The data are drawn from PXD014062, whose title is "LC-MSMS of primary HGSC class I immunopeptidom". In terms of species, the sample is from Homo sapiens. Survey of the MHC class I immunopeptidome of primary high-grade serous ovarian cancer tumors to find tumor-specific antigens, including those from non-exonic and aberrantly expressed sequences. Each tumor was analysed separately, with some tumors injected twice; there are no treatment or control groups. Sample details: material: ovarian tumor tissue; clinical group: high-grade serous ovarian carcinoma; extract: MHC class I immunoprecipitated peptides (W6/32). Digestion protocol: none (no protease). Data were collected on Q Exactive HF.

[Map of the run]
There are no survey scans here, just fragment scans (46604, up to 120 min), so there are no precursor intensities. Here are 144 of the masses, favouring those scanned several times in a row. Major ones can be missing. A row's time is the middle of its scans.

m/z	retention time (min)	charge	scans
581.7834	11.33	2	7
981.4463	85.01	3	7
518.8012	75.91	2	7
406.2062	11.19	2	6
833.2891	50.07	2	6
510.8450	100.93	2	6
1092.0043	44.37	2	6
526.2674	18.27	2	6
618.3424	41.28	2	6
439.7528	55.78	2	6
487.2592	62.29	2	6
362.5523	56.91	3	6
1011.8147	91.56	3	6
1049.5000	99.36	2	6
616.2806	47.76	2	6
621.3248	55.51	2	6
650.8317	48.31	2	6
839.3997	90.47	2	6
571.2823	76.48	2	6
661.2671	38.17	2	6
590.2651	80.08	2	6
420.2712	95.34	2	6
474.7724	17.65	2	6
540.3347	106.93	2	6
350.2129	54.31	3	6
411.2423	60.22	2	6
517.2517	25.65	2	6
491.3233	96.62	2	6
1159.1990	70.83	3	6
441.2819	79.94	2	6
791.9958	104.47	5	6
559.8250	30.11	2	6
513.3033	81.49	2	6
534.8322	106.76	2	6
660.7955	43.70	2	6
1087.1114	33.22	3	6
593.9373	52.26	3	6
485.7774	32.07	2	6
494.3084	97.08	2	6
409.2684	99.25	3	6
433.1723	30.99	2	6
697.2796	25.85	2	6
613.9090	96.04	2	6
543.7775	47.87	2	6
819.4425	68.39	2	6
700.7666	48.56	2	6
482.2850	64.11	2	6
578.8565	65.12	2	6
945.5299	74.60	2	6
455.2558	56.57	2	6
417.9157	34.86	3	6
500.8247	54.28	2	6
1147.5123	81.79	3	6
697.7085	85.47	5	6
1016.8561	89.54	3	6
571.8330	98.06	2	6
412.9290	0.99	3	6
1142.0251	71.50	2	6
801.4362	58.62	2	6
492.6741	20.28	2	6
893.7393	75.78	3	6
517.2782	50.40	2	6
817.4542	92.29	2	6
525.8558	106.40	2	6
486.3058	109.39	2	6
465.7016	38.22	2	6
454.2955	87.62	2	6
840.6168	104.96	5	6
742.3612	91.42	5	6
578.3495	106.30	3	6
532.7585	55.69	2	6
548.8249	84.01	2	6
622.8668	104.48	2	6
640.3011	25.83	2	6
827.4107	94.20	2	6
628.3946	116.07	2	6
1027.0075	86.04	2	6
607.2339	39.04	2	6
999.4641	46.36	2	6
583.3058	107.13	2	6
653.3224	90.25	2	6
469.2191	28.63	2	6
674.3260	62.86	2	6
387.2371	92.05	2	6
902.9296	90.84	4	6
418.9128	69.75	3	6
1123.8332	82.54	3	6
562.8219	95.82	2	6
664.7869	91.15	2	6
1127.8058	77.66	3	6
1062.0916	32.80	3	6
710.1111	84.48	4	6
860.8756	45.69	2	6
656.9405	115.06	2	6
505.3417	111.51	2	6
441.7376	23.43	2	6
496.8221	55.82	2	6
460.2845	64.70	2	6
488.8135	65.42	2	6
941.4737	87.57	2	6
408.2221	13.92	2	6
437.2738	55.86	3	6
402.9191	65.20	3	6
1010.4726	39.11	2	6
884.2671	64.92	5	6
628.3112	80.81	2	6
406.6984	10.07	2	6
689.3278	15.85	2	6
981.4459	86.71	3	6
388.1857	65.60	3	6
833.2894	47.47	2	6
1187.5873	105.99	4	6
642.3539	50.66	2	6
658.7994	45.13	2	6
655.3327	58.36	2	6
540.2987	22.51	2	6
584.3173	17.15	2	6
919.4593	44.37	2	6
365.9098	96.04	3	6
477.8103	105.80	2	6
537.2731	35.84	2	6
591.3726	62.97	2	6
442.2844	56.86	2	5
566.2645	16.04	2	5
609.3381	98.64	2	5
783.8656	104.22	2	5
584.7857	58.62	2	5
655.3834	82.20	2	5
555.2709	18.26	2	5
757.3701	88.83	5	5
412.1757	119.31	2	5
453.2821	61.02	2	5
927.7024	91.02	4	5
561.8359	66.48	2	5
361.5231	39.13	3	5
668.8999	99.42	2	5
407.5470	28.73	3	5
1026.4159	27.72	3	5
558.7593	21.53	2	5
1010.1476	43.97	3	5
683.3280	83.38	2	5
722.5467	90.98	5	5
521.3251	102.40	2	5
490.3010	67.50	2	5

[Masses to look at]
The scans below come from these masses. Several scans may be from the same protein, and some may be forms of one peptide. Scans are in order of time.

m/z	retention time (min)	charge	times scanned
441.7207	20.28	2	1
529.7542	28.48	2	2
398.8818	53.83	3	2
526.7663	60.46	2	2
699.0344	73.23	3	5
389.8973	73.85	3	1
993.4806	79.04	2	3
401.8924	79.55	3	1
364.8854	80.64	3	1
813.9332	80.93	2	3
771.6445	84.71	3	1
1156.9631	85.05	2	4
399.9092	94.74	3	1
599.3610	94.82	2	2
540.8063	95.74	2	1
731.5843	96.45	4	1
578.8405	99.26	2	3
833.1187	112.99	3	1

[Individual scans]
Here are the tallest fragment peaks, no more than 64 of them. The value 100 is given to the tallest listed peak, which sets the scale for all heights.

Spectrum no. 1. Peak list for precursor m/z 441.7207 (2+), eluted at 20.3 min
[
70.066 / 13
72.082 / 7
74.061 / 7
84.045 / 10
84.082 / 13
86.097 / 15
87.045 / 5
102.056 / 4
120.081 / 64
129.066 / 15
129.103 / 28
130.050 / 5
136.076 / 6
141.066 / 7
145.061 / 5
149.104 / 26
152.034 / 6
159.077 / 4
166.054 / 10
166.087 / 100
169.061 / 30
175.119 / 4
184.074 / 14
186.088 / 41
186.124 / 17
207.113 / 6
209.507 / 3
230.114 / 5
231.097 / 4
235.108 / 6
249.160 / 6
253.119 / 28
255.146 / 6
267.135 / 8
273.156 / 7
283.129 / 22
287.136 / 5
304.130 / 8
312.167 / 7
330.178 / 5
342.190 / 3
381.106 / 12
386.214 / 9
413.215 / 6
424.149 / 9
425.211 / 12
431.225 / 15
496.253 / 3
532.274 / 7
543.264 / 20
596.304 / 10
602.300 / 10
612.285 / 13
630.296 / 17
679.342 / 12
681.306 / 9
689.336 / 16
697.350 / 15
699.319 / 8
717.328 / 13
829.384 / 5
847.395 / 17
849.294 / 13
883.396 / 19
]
Interpretation: GQTGSGKTF - very high, 99%
Source protein: Kinesin-like protein KIF15 (KIF15, Q9NS87) (or a close relative)
Fragment assignments:
- 74.061: imm. T
- 84.045: imm. Q-NH3
- 84.082: imm. K-NH3
- 120.081: imm. F
- 166.087: y1
- 169.061: b2-NH3
- 186.088: b2
- 255.146: int(SGK-H2O)
- 267.135: y2
- 273.156: int(SGK)
- 287.136: b3
- 330.178: int(GSGK)
- 596.304: y6
- 679.342: y7-H2O
- 697.350: y7
Further peaks fit a co-eluting peptide: GQRGSGSSF/2 at m/z 441.71, with y2 253.119, b3 342.190, b6 543.264, b7 630.296, b8 717.328

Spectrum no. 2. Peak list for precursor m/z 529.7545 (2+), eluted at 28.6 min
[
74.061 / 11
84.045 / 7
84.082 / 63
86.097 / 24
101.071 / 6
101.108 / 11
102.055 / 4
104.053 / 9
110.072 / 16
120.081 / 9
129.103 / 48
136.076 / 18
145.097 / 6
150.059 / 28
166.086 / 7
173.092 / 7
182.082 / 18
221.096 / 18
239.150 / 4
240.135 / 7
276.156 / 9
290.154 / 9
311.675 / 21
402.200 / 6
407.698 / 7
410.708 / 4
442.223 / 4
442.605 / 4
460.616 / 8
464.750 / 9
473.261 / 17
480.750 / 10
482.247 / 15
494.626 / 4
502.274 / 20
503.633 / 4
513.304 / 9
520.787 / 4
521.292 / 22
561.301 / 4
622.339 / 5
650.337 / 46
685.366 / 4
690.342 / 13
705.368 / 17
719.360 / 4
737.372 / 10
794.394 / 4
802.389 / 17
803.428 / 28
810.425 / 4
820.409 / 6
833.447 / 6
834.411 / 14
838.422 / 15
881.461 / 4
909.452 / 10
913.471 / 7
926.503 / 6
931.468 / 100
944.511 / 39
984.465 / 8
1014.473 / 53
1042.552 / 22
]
Interpretation: NPRNPASTAM - very high, 99%
Source protein: Protein patched homolog 1 (PTCH1, Q13635)
Fragment assignments:
- 74.061: imm. T
- 104.053: imm. M
- 150.059: y1
- 221.096: y2
- 290.154: b5^2+
- 410.708: b8-H2O^2+
- 482.247: b4
- 622.339: a6
- 650.337: b6
- 719.360: b7-H2O
- 737.372: b7
- 810.425: a8
- 820.409: b8-H2O
- 838.422: b8
- 881.461: a9
- 909.452: b9

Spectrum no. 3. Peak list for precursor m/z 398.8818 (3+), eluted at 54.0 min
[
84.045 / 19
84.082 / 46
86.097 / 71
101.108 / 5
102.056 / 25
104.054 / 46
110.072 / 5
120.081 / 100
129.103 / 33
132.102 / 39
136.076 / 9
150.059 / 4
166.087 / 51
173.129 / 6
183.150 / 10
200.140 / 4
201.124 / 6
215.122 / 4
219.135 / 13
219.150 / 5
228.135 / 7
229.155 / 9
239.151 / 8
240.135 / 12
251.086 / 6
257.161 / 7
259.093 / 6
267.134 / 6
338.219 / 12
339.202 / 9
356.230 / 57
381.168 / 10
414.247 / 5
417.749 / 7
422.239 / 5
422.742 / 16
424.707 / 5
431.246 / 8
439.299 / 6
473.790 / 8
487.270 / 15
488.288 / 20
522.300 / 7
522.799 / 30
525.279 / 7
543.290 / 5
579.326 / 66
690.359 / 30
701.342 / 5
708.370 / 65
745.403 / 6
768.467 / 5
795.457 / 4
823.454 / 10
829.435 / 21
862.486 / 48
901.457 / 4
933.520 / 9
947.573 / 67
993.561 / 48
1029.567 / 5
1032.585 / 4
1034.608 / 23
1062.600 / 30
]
Interpretation: KQVMEGRVTF - very high, 99%
Source protein: ADP-ribosylation factor-binding protein GGA2 (GGA2, Q9UJY4)
Fragment assignments:
- 84.045: imm. E-H2O
- 84.082: imm. K-NH3
- 101.108: a1
- 102.056: imm. E
- 104.054: imm. M
- 120.081: imm. F
- 166.087: y1
- 173.129: int(VT-CO)
- 200.140: int(QV-CO)
- 201.124: int(VT)
- 228.135: int(QV)
- 239.151: b2-H2O
- 240.135: b2-NH3
- 257.161: b2
- 267.134: y2
- 338.219: b3-H2O
- 339.202: b3-NH3
- 356.230: b3
- 414.247: int(GRVT)
- 487.270: b4
- 522.300: y4
- 579.326: y5
- 690.359: y6-H2O
- 708.370: y6
- 829.435: b7

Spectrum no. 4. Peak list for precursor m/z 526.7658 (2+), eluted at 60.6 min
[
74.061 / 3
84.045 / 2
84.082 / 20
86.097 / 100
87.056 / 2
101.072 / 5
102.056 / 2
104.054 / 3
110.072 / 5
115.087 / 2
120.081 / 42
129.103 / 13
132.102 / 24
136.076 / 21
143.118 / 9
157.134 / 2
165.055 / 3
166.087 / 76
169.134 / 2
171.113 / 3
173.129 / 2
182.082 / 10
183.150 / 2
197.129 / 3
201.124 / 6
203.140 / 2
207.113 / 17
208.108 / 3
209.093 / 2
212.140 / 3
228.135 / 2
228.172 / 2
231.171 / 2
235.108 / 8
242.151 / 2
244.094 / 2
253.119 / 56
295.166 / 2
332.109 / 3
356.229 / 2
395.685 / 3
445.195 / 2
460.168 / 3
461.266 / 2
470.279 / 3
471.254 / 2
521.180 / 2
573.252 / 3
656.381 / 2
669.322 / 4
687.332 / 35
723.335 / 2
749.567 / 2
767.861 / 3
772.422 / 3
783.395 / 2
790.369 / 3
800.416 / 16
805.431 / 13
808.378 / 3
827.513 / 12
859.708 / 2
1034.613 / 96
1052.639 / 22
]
Interpretation: KVQDSEISF - very high, 99%
Source protein: SH3 and PX domain-containing protein 2A (SH3PXD2A, Q5TCZ1)
Fragment assignments:
- 84.045: imm. E-H2O
- 84.082: imm. K-NH3
- 86.097: imm. L/I
- 101.072: imm. Q
- 102.056: imm. E
- 120.081: imm. F
- 166.087: y1
- 173.129: int(IS-CO)
- 201.124: int(IS)
- 228.135: int(VQ)
- 228.172: b2
- 235.108: y2-H2O
- 244.094: int(QD)
- 253.119: y2
- 332.109: int(DSE)
- 356.229: b3
- 445.195: int(DSEI)
- 460.168: int(QDSE)
- 471.254: b4
- 669.322: b6-H2O
- 687.332: b6
- 772.422: a7
- 783.395: b7-NH3
- 800.416: b7

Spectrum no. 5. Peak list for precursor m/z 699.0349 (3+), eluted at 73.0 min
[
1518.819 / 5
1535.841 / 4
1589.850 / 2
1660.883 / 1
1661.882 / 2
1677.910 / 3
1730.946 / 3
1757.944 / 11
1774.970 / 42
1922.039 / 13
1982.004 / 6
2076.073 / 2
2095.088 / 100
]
Interpretation: (+42.01)-MFPAAPSPRTPGTGSRRGPL - low, 60%
Source protein: Nuclear pore complex protein Nup133 (NUP133, Q8WUM0), if the peptide is right
Fragment assignments:
- 1518.819: y15-NH3
- 1535.841: y15
- 1589.850: y16-NH3
- 1660.883: y17-NH3
- 1661.882: y17-NH3 iso1
- 1677.910: y17
- 1757.944: y18-NH3
- 1774.970: y18
- 1922.039: y19
- 2095.088: parent

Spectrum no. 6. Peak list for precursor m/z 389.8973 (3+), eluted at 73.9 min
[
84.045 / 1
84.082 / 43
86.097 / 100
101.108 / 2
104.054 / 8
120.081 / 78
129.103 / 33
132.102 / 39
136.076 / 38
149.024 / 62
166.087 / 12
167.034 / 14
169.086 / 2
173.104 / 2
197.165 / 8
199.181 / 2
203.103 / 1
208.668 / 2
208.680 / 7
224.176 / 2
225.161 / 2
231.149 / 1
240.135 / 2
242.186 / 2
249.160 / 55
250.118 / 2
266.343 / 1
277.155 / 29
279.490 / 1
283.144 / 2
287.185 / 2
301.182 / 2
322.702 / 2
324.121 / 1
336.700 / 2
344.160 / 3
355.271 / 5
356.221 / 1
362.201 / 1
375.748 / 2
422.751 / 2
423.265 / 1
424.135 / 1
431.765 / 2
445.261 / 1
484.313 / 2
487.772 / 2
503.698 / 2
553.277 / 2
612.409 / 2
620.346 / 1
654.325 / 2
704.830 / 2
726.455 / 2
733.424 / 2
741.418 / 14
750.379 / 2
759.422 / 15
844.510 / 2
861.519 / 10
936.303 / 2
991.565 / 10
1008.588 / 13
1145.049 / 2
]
Interpretation: KLIEKNYFL - very high, 99%
Source protein: ATP-dependent RNA helicase DDX18 (DDX18, Q9NVP1)
Fragment assignments:
- 84.045: imm. E-H2O
- 84.082: imm. K-NH3
- 86.097: imm. L/I
- 101.108: a1
- 120.081: imm. F
- 132.102: y1
- 136.076: imm. Y
- 224.176: b2-H2O
- 225.161: b2-NH3
- 242.186: b2
- 355.271: b3
- 356.221: int(LIE)
- 445.261: b7^2+
- 484.313: b4
- 553.277: int(KNYF)
- 612.409: b5
- 726.455: b6

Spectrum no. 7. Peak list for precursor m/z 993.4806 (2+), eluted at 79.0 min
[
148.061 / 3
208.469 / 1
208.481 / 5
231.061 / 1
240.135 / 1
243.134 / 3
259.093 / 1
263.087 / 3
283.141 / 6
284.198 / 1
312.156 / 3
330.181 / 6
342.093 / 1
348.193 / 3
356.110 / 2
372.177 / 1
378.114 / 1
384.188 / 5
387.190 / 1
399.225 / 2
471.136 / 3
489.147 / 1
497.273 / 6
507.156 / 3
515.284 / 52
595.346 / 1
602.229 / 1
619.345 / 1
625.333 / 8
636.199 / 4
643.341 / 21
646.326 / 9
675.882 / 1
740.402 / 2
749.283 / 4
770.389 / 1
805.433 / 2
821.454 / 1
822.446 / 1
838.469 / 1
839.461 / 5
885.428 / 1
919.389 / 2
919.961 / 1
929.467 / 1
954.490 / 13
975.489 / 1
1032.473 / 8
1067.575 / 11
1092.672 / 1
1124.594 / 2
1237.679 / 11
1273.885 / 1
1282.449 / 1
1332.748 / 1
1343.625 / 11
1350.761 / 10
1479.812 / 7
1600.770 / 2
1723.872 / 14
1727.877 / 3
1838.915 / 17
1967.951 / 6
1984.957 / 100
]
Interpretation: (+42.01)-SEKKQPVDLGLLEEDDE - very high, 99%
Source protein: 26S proteasome complex subunit SEM1 (SEM1, P60896)
Fragment assignments:
- 148.061: y1
- 231.061: int(DD)
- 243.134: int(LE)
- 259.093: b2
- 263.087: y2
- 284.198: int(LGL)
- 312.156: int(PVD)
- 372.177: int(LEE)
- 378.114: y3
- 387.190: b3
- 399.225: int(DLGL)
- 489.147: y4-H2O
- 497.273: b4-H2O
- 507.156: y4
- 515.284: b4
- 595.346: int(PVDLGL)
- 619.345: b11^2+
- 625.333: b5-H2O
- 636.199: y5
- 643.341: b5
- 675.882: b12^2+
- 740.402: b6
- 749.283: y6
- 821.454: b7-H2O
- 839.461: b7
- 919.389: y8
- 919.961: b16^2+
- 954.490: b8
- 1032.473: y9
- 1067.575: b9
- 1124.594: b10
- 1237.679: b11
- 1332.748: b12-H2O
- 1343.625: y12
- 1350.761: b12
- 1479.812: b13
- 1723.872: b15
- 1727.877: y15
- 1838.915: b16

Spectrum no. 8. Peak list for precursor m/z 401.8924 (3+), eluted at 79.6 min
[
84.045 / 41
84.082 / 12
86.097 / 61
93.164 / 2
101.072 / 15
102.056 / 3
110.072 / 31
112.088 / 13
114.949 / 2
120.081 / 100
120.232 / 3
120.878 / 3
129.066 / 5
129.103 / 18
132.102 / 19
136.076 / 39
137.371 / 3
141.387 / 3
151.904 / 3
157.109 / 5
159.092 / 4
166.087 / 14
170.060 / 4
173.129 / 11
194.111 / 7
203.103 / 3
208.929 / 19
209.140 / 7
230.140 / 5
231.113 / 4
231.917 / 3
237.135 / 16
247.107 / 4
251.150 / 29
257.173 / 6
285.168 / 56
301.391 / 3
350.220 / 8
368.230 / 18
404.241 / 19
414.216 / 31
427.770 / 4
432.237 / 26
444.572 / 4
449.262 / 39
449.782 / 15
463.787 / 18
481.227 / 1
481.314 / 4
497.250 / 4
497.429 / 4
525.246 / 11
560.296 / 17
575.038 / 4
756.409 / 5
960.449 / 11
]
Interpretation: RQFQYLHVL - very high, 99%
Source protein: Symplekin (SYMPK, Q92797)
Fragment assignments:
- 84.045: imm. Q-NH3
- 86.097: imm. L/I
- 101.072: imm. Q
- 110.072: imm. H
- 112.088: imm. R-NH3
- 120.081: imm. F
- 132.102: y1
- 136.076: imm. Y
- 209.140: int(HV-CO)
- 237.135: int(HV)
- 251.150: int(LH)
- 257.173: a2
- 285.168: b2
- 350.220: y3-H2O
- 368.230: y3
- 404.241: a3
- 414.216: int(YLH)
- 432.237: b3
- 481.314: y4
- 560.296: b4

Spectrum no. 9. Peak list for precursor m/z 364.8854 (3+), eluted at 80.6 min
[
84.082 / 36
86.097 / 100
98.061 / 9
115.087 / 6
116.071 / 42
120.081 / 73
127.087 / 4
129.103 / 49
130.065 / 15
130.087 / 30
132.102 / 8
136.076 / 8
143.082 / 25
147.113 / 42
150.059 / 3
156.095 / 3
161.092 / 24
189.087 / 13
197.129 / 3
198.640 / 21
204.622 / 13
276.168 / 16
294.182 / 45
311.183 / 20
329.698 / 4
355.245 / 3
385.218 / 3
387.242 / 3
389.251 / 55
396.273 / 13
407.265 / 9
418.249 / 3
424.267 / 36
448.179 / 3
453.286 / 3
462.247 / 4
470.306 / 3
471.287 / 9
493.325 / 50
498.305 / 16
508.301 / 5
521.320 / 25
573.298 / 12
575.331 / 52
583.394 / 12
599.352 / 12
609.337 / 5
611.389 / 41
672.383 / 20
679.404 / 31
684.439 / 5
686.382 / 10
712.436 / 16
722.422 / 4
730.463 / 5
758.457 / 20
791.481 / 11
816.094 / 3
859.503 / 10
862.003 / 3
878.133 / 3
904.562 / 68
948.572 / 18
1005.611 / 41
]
Interpretation: STLRDLIFK - very high, 99%
Source protein: Symplekin (SYMPK, Q92797)
Fragment assignments:
- 84.082: imm. K-NH3
- 86.097: imm. L/I
- 120.081: imm. F
- 129.103: y1-H2O
- 130.087: y1-NH3
- 147.113: y1
- 161.092: a2
- 189.087: b2
- 294.182: y2
- 385.218: int(LRD)
- 387.242: y6-H2O^2+
- 407.265: y3
- 498.305: int(LRDL)
- 573.298: b5
- 686.382: b6
- 791.481: y6
- 904.562: y7
- 1005.611: y8
Further peaks fit a co-eluting peptide: GPRLPWTRL/3 at m/z 365.89, with y1 132.102, b3 311.183, y3 389.251, b4 424.267, b5 521.320, y4 575.331, y5 672.383

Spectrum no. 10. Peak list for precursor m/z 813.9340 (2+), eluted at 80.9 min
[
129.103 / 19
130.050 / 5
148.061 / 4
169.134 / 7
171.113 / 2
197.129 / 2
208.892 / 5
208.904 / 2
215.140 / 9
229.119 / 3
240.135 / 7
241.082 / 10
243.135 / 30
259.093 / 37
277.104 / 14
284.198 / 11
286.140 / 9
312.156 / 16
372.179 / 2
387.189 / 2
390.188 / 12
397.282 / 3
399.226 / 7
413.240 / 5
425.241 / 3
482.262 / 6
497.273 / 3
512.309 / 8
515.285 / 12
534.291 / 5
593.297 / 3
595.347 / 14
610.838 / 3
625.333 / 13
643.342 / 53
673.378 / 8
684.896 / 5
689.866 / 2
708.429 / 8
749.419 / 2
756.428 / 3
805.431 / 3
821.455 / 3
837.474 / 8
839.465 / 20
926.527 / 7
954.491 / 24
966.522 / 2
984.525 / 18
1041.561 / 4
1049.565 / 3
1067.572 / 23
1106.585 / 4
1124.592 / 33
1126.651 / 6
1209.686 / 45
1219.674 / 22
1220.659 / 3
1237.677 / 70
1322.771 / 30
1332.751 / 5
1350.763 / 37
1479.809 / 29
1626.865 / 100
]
Against scan 7, the neutral mass is about 359.09 Da lighter. The peaks in common include scan 7's b7, b8, b9, b10, b11, b12, b13 and y1. Moved by the same mass: that scan's y5 to 277.104 (y2 here), y6 to 390.188 (y3 here), y9 to 673.378 (y6 here), y12 to 984.525 (y9 here).
Interpretation: (+42.01)-SEKKQPVDLGLLEE - very high, 99%
Source protein: 26S proteasome complex subunit SEM1 (SEM1, P60896)
Fragment assignments:
- 130.050: b1
- 148.061: y1
- 169.134: int(PV-CO)
- 171.113: int(LG)
- 197.129: int(PV)
- 215.140: int(LE-CO)
- 229.119: int(DL)
- 241.082: b2-H2O
- 243.135: int(LE)
- 259.093: b2
- 277.104: y2
- 284.198: int(LGL)
- 286.140: int(DLG)
- 312.156: int(PVD)
- 372.179: y3-H2O
- 387.189: b3
- 390.188: y3
- 397.282: int(LGLL)
- 399.226: int(DLGL)
- 413.240: int(GLLE)
- 425.241: int(PVDL)
- 482.262: int(PVDLG)
- 497.273: b4-H2O
- 515.285: b4
- 534.291: b9^2+
- 595.347: int(PVDLGL)
- 610.838: b11-NH3^2+
- 625.333: b5-H2O
- 643.342: b5
- 673.378: y6
- 684.896: y12^2+
- 749.419: y13^2+
- 821.455: b7-H2O
- 839.465: b7
- 954.491: b8
- 966.522: y9-H2O
- 984.525: y9
- 1049.565: b9-H2O
- 1067.572: b9
- 1106.585: b10-H2O
- 1124.592: b10
- 1209.686: a11
- 1219.674: b11-H2O
- 1220.659: b11-NH3
- 1237.677: b11
- 1322.771: a12
- 1332.751: b12-H2O
- 1350.763: b12
- 1479.809: b13
- 1626.865: parent

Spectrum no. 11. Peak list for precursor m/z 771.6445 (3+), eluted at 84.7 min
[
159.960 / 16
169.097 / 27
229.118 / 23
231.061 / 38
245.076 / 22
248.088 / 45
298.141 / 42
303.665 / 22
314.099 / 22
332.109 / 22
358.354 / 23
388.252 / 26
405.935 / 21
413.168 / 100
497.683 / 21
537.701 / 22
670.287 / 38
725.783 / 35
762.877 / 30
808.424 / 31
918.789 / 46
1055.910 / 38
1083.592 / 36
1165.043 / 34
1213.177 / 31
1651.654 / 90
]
Interpretation: PAEDWAGLDEDEDAHVWEDN - high, 90%
Source protein: 26S proteasome complex subunit SEM1 (SEM1, P60896)
Fragment assignments:
- 169.097: b2
- 229.118: int(LD)
- 231.061: y2-NH3
- 245.076: int(ED)
- 248.088: y2
- 298.141: b3
- 413.168: b4
- 670.287: b6
- 1651.654: b15

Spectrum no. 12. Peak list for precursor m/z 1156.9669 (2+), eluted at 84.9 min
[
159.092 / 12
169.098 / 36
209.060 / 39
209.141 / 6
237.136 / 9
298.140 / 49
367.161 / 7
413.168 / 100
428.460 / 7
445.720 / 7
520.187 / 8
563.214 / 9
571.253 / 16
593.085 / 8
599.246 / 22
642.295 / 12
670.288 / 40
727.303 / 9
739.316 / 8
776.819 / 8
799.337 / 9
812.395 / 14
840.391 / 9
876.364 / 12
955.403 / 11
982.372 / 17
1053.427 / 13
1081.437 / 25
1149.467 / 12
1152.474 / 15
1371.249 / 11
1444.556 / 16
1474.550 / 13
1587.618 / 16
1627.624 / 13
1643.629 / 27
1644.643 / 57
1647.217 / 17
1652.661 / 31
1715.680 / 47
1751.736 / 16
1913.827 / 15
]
Same neutral mass as scan 11, in a different charge state and at about the same time. Recurring here: scan 11's b2, b3, b4 and b6.
Interpretation: PAEDWAGLDEDEDAHVWEDN - very high, 99%
Source protein: 26S proteasome complex subunit SEM1 (SEM1, P60896)
Fragment assignments:
- 159.092: imm. W
- 169.098: b2
- 209.141: int(HV-CO)
- 237.136: int(HV)
- 298.140: b3
- 413.168: b4
- 563.214: y4
- 571.253: a5
- 599.246: b5
- 670.288: b6
- 727.303: b7
- 799.337: y6
- 812.395: a8
- 840.391: b8
- 955.403: b9
- 1643.629: y14

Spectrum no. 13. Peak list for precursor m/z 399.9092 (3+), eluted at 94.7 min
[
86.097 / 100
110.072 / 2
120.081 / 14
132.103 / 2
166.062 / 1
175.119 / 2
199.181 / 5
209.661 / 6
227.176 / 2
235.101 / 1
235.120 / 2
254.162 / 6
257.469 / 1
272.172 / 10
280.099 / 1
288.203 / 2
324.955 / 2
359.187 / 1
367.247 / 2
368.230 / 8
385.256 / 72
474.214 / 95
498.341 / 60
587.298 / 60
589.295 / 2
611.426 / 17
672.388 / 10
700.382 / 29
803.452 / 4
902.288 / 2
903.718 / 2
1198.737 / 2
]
Interpretation: RVCDIILPRL - very high, 99%
Source protein: Pre-mRNA-splicing factor 38A (PRPF38A, Q8NAV1)
Fragment assignments:
- 86.097: imm. L/I
- 132.103: y1
- 199.181: int(II-CO)
- 227.176: int(II)
- 254.162: int(PR)
- 288.203: y2
- 359.187: b3
- 367.247: y3-H2O
- 368.230: y3-NH3
- 385.256: y3
- 474.214: b4
- 498.341: y4
- 587.298: b5
- 611.426: y5
- 672.388: a6
- 700.382: b6

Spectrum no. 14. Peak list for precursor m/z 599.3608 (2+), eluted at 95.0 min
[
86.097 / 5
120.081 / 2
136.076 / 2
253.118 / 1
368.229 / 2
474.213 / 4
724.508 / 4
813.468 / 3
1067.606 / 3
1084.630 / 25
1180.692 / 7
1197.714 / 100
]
Interpretation: RVCDIILPRL - low, 60%
Source protein: Pre-mRNA-splicing factor 38A (PRPF38A, Q8NAV1), if the peptide is right
Fragment assignments:
- 86.097: imm. L/I
- 368.229: y3-NH3
- 474.213: b4
- 724.508: y6
- 813.468: b7
- 1197.714: parent

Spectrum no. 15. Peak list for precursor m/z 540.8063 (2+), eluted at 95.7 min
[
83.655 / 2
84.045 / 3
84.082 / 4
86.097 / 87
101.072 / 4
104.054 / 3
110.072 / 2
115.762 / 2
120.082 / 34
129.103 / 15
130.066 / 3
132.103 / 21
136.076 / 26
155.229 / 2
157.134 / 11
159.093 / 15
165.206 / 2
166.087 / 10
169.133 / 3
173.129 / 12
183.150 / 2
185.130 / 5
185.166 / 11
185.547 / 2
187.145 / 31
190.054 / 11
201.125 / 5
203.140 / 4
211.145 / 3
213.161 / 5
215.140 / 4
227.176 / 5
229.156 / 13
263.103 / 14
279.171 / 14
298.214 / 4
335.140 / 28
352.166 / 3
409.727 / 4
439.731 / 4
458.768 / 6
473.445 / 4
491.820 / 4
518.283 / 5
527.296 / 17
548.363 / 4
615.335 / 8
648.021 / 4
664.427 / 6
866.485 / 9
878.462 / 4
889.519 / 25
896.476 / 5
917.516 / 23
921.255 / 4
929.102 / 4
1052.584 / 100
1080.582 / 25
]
Interpretation: ALLQHLDSAL - low, 60%
Source protein: Protein patched homolog 1 (PTCH1, Q13635), if the peptide is right
Fragment assignments:
- 84.045: imm. Q-NH3
- 86.097: imm. L/I
- 101.072: imm. Q
- 110.072: imm. H
- 132.103: y1
- 157.134: a2
- 185.130: b2
- 203.140: y2
- 298.214: b3
- 518.283: y5
- 896.476: y8

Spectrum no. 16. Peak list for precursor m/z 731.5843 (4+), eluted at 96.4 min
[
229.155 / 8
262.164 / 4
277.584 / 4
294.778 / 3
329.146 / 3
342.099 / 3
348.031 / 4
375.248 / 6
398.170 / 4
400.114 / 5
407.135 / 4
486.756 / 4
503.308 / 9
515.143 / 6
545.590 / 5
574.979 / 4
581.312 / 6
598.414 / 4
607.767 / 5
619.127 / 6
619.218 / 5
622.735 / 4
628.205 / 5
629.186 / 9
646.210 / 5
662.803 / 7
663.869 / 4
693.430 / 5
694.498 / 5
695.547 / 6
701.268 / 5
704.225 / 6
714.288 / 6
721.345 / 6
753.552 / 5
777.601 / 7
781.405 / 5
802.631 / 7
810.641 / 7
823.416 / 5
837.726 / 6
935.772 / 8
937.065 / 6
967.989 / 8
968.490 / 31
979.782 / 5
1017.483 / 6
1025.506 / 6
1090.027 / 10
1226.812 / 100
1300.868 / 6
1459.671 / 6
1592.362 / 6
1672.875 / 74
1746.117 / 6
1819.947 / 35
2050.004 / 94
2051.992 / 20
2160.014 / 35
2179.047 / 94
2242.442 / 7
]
Interpretation: WDDDNVEDDFSNQLRAELEKHGYK - high, 90%
Source protein: 26S proteasome complex subunit SEM1 (SEM1, P60896)
Fragment assignments:
- 329.146: int(DNV)
- 628.205: b5-H2O
- 629.186: b5-NH3
- 646.210: b5
- 663.869: y11-NH3^2+
- 967.989: y16^2+
- 1025.506: y17^2+
- 1090.027: y18^2+
- 1672.875: y14
- 1819.947: y15
- 2050.004: y17
- 2179.047: y18

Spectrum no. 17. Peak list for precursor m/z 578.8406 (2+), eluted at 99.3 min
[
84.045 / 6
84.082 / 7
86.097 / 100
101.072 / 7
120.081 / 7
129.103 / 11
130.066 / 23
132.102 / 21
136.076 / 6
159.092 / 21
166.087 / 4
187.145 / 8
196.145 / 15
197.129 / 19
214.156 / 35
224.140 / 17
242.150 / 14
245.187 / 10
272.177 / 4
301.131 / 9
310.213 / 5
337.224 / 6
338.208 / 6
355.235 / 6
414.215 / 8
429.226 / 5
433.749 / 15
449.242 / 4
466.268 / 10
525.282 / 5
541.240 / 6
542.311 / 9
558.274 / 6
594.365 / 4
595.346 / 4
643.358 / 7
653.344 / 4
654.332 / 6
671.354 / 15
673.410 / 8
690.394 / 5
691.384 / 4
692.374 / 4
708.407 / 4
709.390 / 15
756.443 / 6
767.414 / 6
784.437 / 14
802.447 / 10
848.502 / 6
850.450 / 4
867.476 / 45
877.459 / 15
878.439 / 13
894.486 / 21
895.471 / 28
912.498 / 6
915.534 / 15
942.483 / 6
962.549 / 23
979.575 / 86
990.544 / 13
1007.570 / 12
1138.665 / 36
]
Interpretation: QLIEKNWLL - very high, 99%
Source protein: Kinesin-like protein KIF15 (KIF15, Q9NS87)
Fragment assignments:
- 84.045: imm. E-H2O
- 84.082: imm. K-NH3
- 86.097: imm. L/I
- 101.072: a1
- 132.102: y1
- 159.092: imm. W
- 214.156: a2
- 224.140: b2-H2O
- 242.150: b2
- 245.187: y2
- 301.131: int(NW)
- 337.224: b3-H2O
- 338.208: b3-NH3
- 355.235: b3
- 414.215: int(NWL)
- 429.226: int(KNW)
- 466.268: b4-H2O
- 542.311: int(KNWL)
- 594.365: b5-H2O
- 595.346: b5-NH3
- 673.410: y5
- 708.407: b6-H2O
- 709.390: b6-NH3
- 784.437: y6-H2O
- 802.447: y6
- 894.486: b7-H2O
- 895.471: b7-NH3
- 912.498: b7
- 915.534: y7
- 1007.570: b8-H2O

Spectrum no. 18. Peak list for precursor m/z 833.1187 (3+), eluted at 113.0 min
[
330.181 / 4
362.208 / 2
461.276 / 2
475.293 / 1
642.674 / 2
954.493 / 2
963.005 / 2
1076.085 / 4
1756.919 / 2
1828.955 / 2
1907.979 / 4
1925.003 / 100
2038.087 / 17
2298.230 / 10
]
Interpretation: AQFIISQTPQGQQGLLQAQNLLT - low, 60%
Source protein: POU domain, class 2, transcription factor 1 (POU2F1, P14859), if the peptide is right
Fragment assignments:
- 461.276: int(FIIS)
- 1907.979: y18-NH3
- 1925.003: y18
- 2038.087: b19
- 2298.230: y21

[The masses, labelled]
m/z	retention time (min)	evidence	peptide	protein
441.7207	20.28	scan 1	GQTGSGKTF	KIF15 (or a close relative)
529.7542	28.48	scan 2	NPRNPASTAM	PTCH1
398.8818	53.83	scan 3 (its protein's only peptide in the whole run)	KQVMEGRVTF	GGA2 (rests on one peptide)
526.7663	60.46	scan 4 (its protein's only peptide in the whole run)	KVQDSEISF	SH3PXD2A (rests on one peptide)
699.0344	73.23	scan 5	(+42.01)-MFPAAPSPRTPGTGSRRGPL (uncertain)	NUP133, if the peptide is right
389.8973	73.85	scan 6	KLIEKNYFL	DDX18
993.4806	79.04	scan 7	(+42.01)-SEKKQPVDLGLLEEDDE	SEM1
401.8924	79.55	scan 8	RQFQYLHVL	SYMPK
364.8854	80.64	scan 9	STLRDLIFK	SYMPK
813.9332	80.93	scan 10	(+42.01)-SEKKQPVDLGLLEE	SEM1
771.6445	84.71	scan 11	PAEDWAGLDEDEDAHVWEDN	SEM1
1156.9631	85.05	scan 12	PAEDWAGLDEDEDAHVWEDN	SEM1
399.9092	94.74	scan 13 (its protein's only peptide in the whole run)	RVCDIILPRL	PRPF38A (rests on one peptide)
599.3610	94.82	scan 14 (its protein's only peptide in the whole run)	RVCDIILPRL (uncertain)	PRPF38A, if the peptide is right (rests on one peptide)
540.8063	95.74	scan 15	ALLQHLDSAL (uncertain)	PTCH1, if the peptide is right
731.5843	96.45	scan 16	WDDDNVEDDFSNQLRAELEKHGYK	SEM1
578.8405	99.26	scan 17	QLIEKNWLL	KIF15
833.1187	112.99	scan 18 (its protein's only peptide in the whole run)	AQFIISQTPQGQQGLLQAQNLLT (uncertain)	POU2F1, if the peptide is right (rests on one peptide)

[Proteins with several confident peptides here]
- Scans 1 and 17: 2 peptides of Kinesin-like protein KIF15 (KIF15, Q9NS87). These scans cover residues 109-117 and 1210-1218 of its 1388 residues. 1 of the peptides could also come from a close relative.
- Scans 7, 10, 11, 12 and 16: 4 peptides of 26S proteasome complex subunit SEM1 (SEM1, P60896). These scans cover residues 2-18 and 23-66 of its 70 residues.
- Scans 8 and 9: 2 peptides of Symplekin (SYMPK, Q92797). These scans cover residues 697-705 and 709-717 of its 1274 residues.